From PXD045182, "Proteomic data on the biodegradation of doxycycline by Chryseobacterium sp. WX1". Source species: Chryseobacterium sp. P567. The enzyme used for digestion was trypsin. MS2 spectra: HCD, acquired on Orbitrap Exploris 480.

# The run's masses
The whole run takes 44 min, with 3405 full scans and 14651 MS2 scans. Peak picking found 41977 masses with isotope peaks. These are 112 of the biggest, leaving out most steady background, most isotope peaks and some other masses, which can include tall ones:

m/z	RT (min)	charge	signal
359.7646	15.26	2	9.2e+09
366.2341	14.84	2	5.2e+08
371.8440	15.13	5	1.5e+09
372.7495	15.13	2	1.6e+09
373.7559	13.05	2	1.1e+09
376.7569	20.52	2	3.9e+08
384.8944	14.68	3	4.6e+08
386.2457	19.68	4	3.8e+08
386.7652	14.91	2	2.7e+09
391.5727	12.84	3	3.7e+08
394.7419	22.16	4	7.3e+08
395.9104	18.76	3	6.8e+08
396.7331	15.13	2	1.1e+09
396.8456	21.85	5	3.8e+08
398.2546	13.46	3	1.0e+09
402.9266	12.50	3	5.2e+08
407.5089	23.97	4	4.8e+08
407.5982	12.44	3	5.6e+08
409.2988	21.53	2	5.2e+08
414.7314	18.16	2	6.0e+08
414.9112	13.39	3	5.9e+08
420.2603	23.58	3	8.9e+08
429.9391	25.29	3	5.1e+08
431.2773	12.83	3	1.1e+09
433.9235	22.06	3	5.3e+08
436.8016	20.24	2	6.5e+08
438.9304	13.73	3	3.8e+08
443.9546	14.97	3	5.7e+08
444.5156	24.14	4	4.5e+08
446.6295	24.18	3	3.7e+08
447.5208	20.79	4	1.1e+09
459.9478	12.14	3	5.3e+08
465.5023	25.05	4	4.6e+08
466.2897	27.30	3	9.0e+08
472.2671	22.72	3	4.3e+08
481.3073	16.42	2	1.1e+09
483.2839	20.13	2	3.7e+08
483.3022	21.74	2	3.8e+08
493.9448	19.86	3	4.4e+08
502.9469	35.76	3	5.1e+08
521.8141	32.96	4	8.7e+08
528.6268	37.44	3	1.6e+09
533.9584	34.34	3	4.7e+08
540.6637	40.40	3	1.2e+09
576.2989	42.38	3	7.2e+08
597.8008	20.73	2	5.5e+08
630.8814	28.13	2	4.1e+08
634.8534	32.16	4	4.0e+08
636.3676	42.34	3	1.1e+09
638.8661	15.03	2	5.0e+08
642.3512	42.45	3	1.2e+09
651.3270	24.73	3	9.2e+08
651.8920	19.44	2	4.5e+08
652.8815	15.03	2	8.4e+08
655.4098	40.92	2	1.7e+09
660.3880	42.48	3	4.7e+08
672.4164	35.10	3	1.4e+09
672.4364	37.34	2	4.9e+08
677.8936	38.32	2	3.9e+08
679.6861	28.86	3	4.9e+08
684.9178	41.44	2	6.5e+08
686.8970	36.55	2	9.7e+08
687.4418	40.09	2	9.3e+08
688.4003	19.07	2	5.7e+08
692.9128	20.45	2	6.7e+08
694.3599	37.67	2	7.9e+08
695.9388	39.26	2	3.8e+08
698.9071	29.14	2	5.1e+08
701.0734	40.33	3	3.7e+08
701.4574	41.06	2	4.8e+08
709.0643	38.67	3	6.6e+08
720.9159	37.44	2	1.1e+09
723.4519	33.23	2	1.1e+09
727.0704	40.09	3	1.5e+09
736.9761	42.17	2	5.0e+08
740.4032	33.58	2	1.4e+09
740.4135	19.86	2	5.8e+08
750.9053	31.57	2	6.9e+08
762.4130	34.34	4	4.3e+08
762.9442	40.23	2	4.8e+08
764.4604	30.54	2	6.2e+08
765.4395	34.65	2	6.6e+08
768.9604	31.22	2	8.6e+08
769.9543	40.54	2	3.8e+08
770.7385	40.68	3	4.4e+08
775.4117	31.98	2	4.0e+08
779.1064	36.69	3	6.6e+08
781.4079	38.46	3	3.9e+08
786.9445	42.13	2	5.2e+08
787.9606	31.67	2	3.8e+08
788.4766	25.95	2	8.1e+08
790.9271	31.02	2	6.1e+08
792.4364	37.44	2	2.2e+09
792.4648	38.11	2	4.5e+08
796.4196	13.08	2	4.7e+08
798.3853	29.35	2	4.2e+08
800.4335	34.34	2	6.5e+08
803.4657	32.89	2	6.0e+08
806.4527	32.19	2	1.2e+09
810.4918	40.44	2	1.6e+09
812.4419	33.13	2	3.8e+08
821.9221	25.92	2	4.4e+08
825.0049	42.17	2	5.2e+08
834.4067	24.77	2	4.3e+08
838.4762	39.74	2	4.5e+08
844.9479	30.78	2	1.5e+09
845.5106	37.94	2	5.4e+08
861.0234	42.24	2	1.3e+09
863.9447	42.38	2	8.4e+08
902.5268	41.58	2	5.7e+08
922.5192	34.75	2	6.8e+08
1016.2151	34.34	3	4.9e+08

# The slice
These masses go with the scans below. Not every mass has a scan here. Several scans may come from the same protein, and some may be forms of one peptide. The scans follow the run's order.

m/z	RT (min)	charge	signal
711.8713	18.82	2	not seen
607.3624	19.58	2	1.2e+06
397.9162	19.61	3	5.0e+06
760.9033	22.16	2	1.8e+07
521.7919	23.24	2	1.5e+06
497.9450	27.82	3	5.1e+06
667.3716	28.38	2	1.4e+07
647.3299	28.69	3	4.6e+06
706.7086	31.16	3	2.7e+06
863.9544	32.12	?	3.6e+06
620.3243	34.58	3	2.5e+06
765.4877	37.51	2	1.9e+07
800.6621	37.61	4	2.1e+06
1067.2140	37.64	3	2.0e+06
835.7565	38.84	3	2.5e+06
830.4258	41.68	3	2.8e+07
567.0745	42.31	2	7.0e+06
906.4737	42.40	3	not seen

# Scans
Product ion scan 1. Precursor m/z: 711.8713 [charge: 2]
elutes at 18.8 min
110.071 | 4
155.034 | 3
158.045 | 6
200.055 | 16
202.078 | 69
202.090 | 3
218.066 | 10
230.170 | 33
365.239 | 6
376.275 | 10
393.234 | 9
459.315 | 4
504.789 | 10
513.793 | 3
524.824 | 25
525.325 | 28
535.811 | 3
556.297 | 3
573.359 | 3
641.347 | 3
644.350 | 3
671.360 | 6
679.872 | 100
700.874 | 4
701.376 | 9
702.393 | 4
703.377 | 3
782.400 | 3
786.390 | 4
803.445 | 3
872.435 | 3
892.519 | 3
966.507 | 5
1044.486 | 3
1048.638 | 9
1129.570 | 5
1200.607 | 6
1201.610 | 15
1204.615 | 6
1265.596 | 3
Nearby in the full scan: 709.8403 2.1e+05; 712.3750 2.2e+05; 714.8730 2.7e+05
Suggested sequence: [+229.1629]-YYTENM[+15.9949]K[+229.1629] [90%]
Protein: HAD family phosphatase (EU348_20885, A0A411DT06, Chryseobacterium indologenes)
Annotated peaks: 679.872 -> precursor-CH4SO^2+, 230.170 -> whole tag, 376.275 -> y1, 393.234 -> b1, 365.239 -> a1, 966.507 -> y6-CH4SO, 786.390 -> b4, 702.393 -> y4-CH4SO, 459.315 -> y2-CH4SO, 803.445 -> y5-CH4SO, 573.359 -> y3-CH4SO, 556.297 -> b2

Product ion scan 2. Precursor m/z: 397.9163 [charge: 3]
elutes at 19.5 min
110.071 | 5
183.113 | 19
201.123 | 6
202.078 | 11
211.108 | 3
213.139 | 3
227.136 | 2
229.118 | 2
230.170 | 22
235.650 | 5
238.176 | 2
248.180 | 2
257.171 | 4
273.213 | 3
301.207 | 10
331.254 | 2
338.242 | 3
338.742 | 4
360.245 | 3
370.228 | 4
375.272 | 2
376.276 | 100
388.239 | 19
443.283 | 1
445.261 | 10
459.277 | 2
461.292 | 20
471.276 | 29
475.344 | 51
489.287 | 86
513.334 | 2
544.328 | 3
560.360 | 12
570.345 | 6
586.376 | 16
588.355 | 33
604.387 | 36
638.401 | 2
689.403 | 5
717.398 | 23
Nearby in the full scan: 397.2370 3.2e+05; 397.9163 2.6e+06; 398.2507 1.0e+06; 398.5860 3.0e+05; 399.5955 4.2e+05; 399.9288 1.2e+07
Suggested sequence: [+229.1629]-ASTVEVK[+229.1629] [99%]
Protein: TonB family protein (EU348_01930, A0A411DI79, Chryseobacterium indologenes)
Annotated peaks: 376.276 -> y1, 489.287 -> b3, 475.344 -> y2, 604.387 -> y3, 588.355 -> b4, 471.276 -> b3-H2O, 717.398 -> b5, 230.170 -> whole tag, 461.292 -> a3, 388.239 -> b2, 183.113 -> internal TV-H2O, 586.376 -> y3-H2O, 560.360 -> a4, 301.207 -> b1, 570.345 -> b4-H2O, 201.123 -> internal TV, 689.403 -> a5, 370.228 -> b2-H2O, 273.213 -> a1, 360.245 -> a2, 211.108 -> internal VE-H2O, 238.176 -> y2^2+, 229.118 -> internal VE

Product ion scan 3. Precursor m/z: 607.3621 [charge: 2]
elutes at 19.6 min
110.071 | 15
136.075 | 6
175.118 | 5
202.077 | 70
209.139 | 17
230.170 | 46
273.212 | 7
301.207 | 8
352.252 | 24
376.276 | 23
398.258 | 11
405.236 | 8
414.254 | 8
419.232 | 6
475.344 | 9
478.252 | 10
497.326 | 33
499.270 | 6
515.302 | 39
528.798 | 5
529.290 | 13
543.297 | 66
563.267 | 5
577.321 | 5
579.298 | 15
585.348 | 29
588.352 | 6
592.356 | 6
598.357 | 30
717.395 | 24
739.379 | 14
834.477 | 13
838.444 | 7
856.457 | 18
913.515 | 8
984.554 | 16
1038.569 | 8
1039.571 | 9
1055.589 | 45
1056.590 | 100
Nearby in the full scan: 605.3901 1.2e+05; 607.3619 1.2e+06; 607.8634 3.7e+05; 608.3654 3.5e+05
Compared with scan 2, the neutral mass is about 21.98 Da heavier. Shared peaks include scan 2's b1, b4, y1 and y2. Shifted by that mass: scan 2's b5 to 739.379.
Suggested sequence: [+229.1629]-ASTVEVK[+229.1629] plus a sodium ion in place of a proton (+21.982 Da), site not determined [55%]; alternatively none of these [45%]
Protein: TonB family protein (EU348_01930, A0A411DI79, Chryseobacterium indologenes), if the peptide is right
Annotated peaks: 230.170 -> whole tag, 598.357 -> precursor-H2O^2+, 376.276 -> y1, 739.379 -> b5, 475.344 -> y2, 405.236 -> y5-NH3^2+, 301.207 -> b1, 913.515 -> y6, 273.212 -> a1, 838.444 -> b6, 588.352 -> b4

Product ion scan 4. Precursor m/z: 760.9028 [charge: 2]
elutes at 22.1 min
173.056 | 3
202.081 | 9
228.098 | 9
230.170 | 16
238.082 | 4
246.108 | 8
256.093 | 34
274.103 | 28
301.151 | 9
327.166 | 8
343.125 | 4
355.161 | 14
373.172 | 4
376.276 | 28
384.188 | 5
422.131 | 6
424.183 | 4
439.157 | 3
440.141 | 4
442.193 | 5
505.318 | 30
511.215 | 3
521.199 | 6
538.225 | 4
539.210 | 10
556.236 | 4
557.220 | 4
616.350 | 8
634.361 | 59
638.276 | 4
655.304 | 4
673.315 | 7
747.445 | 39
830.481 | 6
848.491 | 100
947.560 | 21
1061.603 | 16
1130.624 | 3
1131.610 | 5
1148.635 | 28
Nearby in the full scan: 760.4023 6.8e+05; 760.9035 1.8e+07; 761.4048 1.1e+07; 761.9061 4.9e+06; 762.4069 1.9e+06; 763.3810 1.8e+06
Suggested sequence: DGTVSNVTIEEK[+229.1629] [99%]
Protein: TonB family protein (EU348_01930, A0A411DI79, Chryseobacterium indologenes)
Annotated peaks: 848.491 -> y5, 634.361 -> y3, 747.445 -> y4, 256.093 -> b3-H2O, 505.318 -> y2, 1148.635 -> y8, 274.103 -> b3, 376.276 -> y1, 947.560 -> y6, 1061.603 -> y7, 230.170 -> whole tag, 355.161 -> b4-H2O, 202.081 -> internal SN, 301.151 -> internal VSN, 616.350 -> y3-H2O, 246.108 -> a3, 673.315 -> b7, 830.481 -> y5-H2O, 1131.610 -> y8-NH3, 442.193 -> b5-H2O, 557.220 -> b6-NH3, 556.236 -> b6-H2O, 655.304 -> b7-H2O, 373.172 -> b4, 1130.624 -> y8-H2O, 173.056 -> b2

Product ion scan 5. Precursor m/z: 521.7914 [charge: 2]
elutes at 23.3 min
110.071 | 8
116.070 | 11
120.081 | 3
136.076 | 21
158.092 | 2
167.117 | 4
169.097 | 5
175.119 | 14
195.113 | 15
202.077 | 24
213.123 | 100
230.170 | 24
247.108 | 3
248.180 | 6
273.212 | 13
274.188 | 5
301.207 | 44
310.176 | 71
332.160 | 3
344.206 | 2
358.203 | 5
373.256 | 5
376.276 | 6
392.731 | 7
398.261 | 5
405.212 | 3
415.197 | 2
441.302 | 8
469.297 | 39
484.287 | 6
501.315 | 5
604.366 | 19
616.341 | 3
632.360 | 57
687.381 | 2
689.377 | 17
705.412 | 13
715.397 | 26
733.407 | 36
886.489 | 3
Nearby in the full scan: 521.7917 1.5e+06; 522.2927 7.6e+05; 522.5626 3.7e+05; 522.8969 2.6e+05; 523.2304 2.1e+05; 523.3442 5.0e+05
Suggested sequence: [+229.1629]-APAYTPPP [99%]
Protein: TonB family protein (EU348_01930, A0A411DI79, Chryseobacterium indologenes)
Annotated peaks: 213.123 -> y2, 310.176 -> y3, 632.360 -> b4, 301.207 -> b1, 469.297 -> b3, 733.407 -> b5, 715.397 -> b5-H2O, 230.170 -> whole tag, 136.076 -> Y immonium, 604.366 -> a4, 195.113 -> y2-H2O, 705.412 -> a5, 273.212 -> a1, 116.070 -> y1, 441.302 -> a3, 169.097 -> internal PA, 398.261 -> b2, 332.160 -> internal PAY

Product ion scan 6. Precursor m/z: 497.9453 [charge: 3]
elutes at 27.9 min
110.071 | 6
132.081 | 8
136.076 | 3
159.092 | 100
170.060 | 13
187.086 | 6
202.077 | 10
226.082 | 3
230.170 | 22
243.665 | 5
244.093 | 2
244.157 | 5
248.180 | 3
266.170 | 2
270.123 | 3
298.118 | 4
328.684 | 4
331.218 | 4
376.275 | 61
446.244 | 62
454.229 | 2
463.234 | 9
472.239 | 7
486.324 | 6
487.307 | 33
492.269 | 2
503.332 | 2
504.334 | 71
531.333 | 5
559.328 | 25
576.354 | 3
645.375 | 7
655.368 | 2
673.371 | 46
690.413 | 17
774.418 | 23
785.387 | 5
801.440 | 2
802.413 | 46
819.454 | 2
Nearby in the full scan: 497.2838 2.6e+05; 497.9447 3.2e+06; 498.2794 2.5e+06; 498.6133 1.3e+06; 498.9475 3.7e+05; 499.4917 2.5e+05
Suggested sequence: unassigned

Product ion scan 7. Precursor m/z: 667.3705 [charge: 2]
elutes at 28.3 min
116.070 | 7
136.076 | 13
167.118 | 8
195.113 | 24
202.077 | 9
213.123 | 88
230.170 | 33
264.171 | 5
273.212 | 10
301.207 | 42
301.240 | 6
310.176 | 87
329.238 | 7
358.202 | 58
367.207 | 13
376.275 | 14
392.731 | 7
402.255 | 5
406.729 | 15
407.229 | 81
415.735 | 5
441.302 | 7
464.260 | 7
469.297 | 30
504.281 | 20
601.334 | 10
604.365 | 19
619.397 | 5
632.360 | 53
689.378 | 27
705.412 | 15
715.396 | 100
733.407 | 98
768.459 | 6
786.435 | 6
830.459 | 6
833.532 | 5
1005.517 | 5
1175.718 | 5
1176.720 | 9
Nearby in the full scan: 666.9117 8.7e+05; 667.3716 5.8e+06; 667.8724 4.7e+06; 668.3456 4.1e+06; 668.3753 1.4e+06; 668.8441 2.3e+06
Against scan 5, this peptide measures about 291.16 Da heavier. Recurring here: scan 5's b1, b3, b4, b5, y1, y2 and y3.
Suggested sequence: [+229.1629]-APAYTPPPPPP [99%]
Protein: TonB family protein (EU348_01930, A0A411DI79, Chryseobacterium indologenes)
Annotated peaks: 715.396 -> b5-H2O, 733.407 -> b5, 213.123 -> y2, 310.176 -> y3, 407.229 -> y4, 632.360 -> b4, 301.207 -> b1, 230.170 -> whole tag, 469.297 -> b3, 195.113 -> y2-H2O, 504.281 -> y5, 604.365 -> a4, 705.412 -> a5, 136.076 -> Y immonium, 273.212 -> a1, 601.334 -> y6, 441.302 -> a3, 116.070 -> y1, 830.459 -> b6

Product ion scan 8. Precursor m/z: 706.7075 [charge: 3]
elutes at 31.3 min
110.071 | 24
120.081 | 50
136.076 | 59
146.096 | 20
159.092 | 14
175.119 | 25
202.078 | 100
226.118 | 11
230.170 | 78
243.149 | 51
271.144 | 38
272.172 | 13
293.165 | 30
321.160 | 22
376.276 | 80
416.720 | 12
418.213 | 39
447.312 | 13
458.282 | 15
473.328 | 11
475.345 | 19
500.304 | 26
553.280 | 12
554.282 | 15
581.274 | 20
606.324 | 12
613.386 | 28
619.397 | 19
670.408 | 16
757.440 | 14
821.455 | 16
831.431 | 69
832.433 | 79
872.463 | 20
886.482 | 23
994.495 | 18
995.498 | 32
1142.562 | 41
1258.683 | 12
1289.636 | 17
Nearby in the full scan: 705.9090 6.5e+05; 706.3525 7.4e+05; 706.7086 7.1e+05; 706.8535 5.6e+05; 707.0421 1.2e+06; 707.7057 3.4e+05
Suggested sequence: [+229.1629]-AQAIGSDYTFSDGTVK[+229.1629] [90%]
Protein: DegT/DnrJ/EryC1/StrS family aminotransferase (EG352_10405, A0AAD0Z060, Chryseobacterium indologenes)
Annotated peaks: 376.276 -> y1, 230.170 -> whole tag, 136.076 -> Y immonium, 120.081 -> F immonium, 613.386 -> b4, 500.304 -> b3, 872.463 -> b7, 475.345 -> y2, 670.408 -> b5, 757.440 -> b6

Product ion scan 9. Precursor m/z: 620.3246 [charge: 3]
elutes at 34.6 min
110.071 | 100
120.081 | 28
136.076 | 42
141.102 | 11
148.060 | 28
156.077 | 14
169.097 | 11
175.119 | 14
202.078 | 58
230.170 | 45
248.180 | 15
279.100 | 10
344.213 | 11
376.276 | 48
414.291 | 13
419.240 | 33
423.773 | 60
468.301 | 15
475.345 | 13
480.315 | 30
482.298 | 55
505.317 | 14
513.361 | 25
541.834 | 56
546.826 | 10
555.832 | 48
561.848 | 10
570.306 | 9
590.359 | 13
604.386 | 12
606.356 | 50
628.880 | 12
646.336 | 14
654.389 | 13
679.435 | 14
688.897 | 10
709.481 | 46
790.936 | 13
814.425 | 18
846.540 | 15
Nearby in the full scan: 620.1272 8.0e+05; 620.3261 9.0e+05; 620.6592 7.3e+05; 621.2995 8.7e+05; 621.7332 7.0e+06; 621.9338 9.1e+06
Suggested sequence: [+229.1629]-AIVPVHLYGQSADME [99%]
Protein: DegT/DnrJ/EryC1/StrS family aminotransferase (EG352_10405, A0AAD0Z060, Chryseobacterium indologenes)
Annotated peaks: 110.071 -> H immonium, 423.773 -> b6^2+, 709.481 -> b5, 230.170 -> whole tag, 136.076 -> Y immonium, 480.315 -> b7^2+, 148.060 -> y1, 513.361 -> b3, 846.540 -> b6, 414.291 -> b2, 590.359 -> b9^2+, 654.389 -> b10^2+, 790.936 -> b13^2+, 561.848 -> b8^2+, 279.100 -> y2, 688.897 -> b11-H2O^2+

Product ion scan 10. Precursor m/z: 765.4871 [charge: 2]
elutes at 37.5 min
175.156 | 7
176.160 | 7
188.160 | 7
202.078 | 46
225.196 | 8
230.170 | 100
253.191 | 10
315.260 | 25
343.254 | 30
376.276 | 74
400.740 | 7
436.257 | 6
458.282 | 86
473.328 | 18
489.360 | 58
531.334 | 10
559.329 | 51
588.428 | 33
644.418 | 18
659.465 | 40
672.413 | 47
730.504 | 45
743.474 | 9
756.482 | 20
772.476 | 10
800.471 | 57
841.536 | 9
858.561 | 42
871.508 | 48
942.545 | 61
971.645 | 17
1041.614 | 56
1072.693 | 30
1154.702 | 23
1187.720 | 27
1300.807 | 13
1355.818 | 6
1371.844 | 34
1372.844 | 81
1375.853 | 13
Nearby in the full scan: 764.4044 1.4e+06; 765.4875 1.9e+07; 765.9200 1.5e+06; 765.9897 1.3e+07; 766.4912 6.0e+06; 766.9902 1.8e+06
Suggested sequence: [+229.1629]-LDTIQAAVLK[+229.1629] [99%]
Protein: DegT/DnrJ/EryC1/StrS family aminotransferase (EG352_10405, A0AAD0Z060, Chryseobacterium indologenes)
Annotated peaks: 230.170 -> whole tag, 458.282 -> b2, 376.276 -> y1, 942.545 -> b7, 489.360 -> y2, 800.471 -> b5, 1041.614 -> b8, 559.329 -> b3, 871.508 -> b6, 672.413 -> b4, 730.504 -> y5, 858.561 -> y6, 659.465 -> y4, 588.428 -> y3, 343.254 -> b1, 1072.693 -> y8, 1187.720 -> y9, 315.260 -> a1, 1154.702 -> b9, 756.482 -> precursor-H2O^2+, 644.418 -> a4, 971.645 -> y7, 531.334 -> a3, 772.476 -> a5, 841.536 -> y6-NH3

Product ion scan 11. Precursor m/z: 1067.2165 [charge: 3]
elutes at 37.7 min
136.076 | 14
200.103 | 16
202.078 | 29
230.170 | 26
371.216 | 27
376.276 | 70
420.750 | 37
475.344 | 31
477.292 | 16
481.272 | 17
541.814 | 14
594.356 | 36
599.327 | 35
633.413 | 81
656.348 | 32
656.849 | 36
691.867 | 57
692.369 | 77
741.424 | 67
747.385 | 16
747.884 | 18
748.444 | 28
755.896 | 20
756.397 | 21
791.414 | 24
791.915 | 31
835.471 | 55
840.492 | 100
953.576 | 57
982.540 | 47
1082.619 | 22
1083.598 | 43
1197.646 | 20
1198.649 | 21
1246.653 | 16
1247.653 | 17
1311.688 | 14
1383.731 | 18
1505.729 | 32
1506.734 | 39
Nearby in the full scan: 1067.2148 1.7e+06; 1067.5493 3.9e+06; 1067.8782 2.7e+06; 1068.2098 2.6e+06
Suggested sequence: [+229.1629]-HNLFVIEDNAQAIGSDYTFSDGTVK[+229.1629] [99%]
Protein: DegT/DnrJ/EryC1/StrS family aminotransferase (EG352_10405, A0AAD0Z060, Chryseobacterium indologenes)
Annotated peaks: 840.492 -> b5, 633.413 -> y4, 692.369 -> b10^2+ iso1, 376.276 -> y1, 741.424 -> b4, 691.867 -> b10^2+, 953.576 -> b6, 835.471 -> y6, 982.540 -> y7, 1083.598 -> y8, 1506.734 -> y12 iso1, 420.750 -> b5^2+, 594.356 -> b3, 656.849 -> b9^2+ iso1, 599.327 -> b8^2+, 1505.729 -> y12, 656.348 -> b9^2+, 475.344 -> y2, 791.915 -> b12^2+ iso1, 748.444 -> y5, 371.216 -> b4^2+, 230.170 -> whole tag, 791.414 -> b12^2+, 1082.619 -> b7, 756.397 -> b11^2+ iso1, 1198.649 -> b8 iso1, 1197.646 -> b8, 755.896 -> b11^2+, 747.884 -> b11-NH3^2+ iso1, 481.272 -> b2, 1247.653 -> y9 iso1, 1246.653 -> y9, 200.103 -> internal AQ, 747.385 -> b11-NH3^2+, 477.292 -> b6^2+, 1311.688 -> b9, 541.814 -> b7^2+, 136.076 -> Y immonium

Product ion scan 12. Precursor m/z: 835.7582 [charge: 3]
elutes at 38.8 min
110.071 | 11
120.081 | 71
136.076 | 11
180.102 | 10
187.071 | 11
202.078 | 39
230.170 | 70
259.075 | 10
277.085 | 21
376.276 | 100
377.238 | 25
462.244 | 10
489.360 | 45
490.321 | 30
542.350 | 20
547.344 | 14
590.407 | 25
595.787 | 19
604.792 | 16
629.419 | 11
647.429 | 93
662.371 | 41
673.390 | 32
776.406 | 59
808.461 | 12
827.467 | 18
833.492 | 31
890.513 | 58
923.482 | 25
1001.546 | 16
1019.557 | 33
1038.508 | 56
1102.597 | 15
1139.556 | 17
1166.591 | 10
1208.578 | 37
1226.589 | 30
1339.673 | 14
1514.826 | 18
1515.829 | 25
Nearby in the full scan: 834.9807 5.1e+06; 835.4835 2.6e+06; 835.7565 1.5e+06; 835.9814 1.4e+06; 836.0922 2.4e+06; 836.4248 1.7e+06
Suggested sequence: [+229.1629]-FLGDNFDTSLM[+15.9949]EGGEGTLK[+229.1629] [99%]
Protein: TonB family protein (EU348_01930, A0A411DI79, Chryseobacterium indologenes)
Annotated peaks: 376.276 -> y1, 647.429 -> y4, 120.081 -> F immonium, 230.170 -> whole tag, 890.513 -> y7, 1038.508 -> b7, 489.360 -> y2, 662.371 -> b4, 1208.578 -> b9-H2O, 1019.557 -> y8, 833.492 -> y6, 490.321 -> b2, 1226.589 -> b9, 923.482 -> b6, 590.407 -> y3, 377.238 -> b1, 277.085 -> internal M[+15.9949]E, 1139.556 -> b8, 1001.546 -> y8-H2O, 1102.597 -> y9-CH4SO, 547.344 -> b3, 1339.673 -> b10, 629.419 -> y4-H2O, 187.071 -> internal EG, 259.075 -> internal M[+15.9949]E-H2O, 1166.591 -> y9

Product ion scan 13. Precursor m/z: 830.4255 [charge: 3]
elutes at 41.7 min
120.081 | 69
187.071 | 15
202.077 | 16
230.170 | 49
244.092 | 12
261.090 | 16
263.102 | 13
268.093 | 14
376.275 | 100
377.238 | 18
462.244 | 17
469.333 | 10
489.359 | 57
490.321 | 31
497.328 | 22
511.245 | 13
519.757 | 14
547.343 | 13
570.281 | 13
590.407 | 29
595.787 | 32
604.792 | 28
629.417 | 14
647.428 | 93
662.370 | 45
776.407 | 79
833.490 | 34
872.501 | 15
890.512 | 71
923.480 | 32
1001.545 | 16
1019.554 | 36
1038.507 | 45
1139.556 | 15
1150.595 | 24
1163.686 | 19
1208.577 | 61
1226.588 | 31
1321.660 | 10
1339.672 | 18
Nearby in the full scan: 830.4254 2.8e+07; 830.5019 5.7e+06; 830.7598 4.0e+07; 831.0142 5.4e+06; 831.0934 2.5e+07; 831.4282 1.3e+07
Against scan 12, the neutral mass is about 16.00 Da lighter. Shared peaks include that scan's b10, y1, y2, y3, y4, y6, y7 and y8. Shifted by that mass: scan 12's y9 to 1150.595.
Suggested sequence: [+229.1629]-FLGDNFDTSLMEGGEGTLK[+229.1629] [99%]
Protein: TonB family protein (EU348_01930, A0A411DI79, Chryseobacterium indologenes)
Annotated peaks: 376.275 -> y1, 647.428 -> y4, 776.407 -> b5, 890.512 -> y7, 120.081 -> F immonium, 1208.577 -> b9-H2O, 489.359 -> y2, 230.170 -> whole tag, 662.370 -> b4, 1038.507 -> b7, 1019.554 -> y8, 833.490 -> y6, 923.480 -> b6, 490.321 -> b2, 1226.588 -> b9, 590.407 -> y3, 1150.595 -> y9, 1339.672 -> b10, 377.238 -> b1, 261.090 -> internal ME, 1001.545 -> y8-H2O, 187.071 -> internal EG, 1139.556 -> b8, 872.501 -> y7-H2O, 629.417 -> y4-H2O, 547.343 -> b3, 263.102 -> internal FD, 244.092 -> internal EGG, 1321.660 -> b10-H2O

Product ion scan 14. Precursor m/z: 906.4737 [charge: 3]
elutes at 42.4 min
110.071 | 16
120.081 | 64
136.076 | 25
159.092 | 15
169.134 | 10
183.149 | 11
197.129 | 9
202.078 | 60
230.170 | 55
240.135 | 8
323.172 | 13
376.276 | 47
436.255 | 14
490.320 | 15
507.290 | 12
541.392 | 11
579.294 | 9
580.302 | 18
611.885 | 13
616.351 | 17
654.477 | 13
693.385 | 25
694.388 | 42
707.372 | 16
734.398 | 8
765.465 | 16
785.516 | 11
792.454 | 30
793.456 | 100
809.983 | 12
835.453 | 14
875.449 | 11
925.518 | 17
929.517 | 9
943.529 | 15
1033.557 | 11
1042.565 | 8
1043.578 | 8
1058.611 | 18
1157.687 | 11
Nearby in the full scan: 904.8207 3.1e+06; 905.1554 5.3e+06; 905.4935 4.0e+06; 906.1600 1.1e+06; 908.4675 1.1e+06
Suggested sequence: [+229.1629]-LITNEENEDFFTIDAFVNK[+229.1629] [55%]; alternatively none of these [45%]
Protein: Uncharacterized protein (EU348_06395, A0A411DKH6, Chryseobacterium indologenes), if the peptide is right
Annotated peaks: 120.081 -> F immonium, 230.170 -> whole tag, 376.276 -> y1, 707.372 -> y10-NH3^2+, 490.320 -> y2, 929.517 -> b6, 1043.578 -> b7

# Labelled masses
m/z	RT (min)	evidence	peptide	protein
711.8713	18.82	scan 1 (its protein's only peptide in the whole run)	[+229.1629]-YYTENM[+15.9949]K[+229.1629]	HAD family phosphatase (A0A411DT06) (rests on one peptide)
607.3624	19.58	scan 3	[+229.1629]-ASTVEVK[+229.1629] + a sodium ion in place of a proton (+21.982 Da) (site open) (uncertain)	TonB family protein (A0A411DI79), if the peptide is right
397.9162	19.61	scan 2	[+229.1629]-ASTVEVK[+229.1629]	TonB family protein (A0A411DI79)
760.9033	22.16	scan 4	DGTVSNVTIEEK[+229.1629]	TonB family protein (A0A411DI79)
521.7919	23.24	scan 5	[+229.1629]-APAYTPPP	TonB family protein (A0A411DI79)
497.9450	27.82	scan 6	unknown	-
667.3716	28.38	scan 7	[+229.1629]-APAYTPPPPPP	TonB family protein (A0A411DI79)
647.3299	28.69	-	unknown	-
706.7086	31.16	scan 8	[+229.1629]-AQAIGSDYTFSDGTVK[+229.1629]	DegT/DnrJ/EryC1/StrS family aminotransferase (A0AAD0Z060)
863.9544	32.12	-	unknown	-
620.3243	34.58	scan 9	[+229.1629]-AIVPVHLYGQSADME	DegT/DnrJ/EryC1/StrS family aminotransferase (A0AAD0Z060)
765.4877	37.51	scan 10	[+229.1629]-LDTIQAAVLK[+229.1629]	DegT/DnrJ/EryC1/StrS family aminotransferase (A0AAD0Z060)
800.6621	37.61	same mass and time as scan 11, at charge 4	[+229.1629]-HNLFVIEDNAQAIGSDYTFSDGTVK[+229.1629]	DegT/DnrJ/EryC1/StrS family aminotransferase (A0AAD0Z060)
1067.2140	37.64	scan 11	[+229.1629]-HNLFVIEDNAQAIGSDYTFSDGTVK[+229.1629]	DegT/DnrJ/EryC1/StrS family aminotransferase (A0AAD0Z060)
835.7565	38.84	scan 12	[+229.1629]-FLGDNFDTSLM[+15.9949]EGGEGTLK[+229.1629]	TonB family protein (A0A411DI79)
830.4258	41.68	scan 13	[+229.1629]-FLGDNFDTSLMEGGEGTLK[+229.1629]	TonB family protein (A0A411DI79)
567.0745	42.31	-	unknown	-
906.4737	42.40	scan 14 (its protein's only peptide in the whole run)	[+229.1629]-LITNEENEDFFTIDAFVNK[+229.1629] (uncertain)	Uncharacterized protein (A0A411DKH6), if the peptide is right (rests on one peptide)

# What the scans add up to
- Scans 2, 4, 5, 7, 12 and 13: 5 peptides of TonB family protein (EU348_01930, A0A411DI79, Chryseobacterium indologenes). These scans cover residues 149-159, 165-171, 198-216 and 226-237 of its 280 residues. Scan 3 may belong here too.
- Scans 8, 9, 10 and 11: 4 peptides of DegT/DnrJ/EryC1/StrS family aminotransferase (EG352_10405, A0AAD0Z060, Chryseobacterium indologenes). These scans cover residues 127-141, 150-174 and 236-245 of its 374 residues.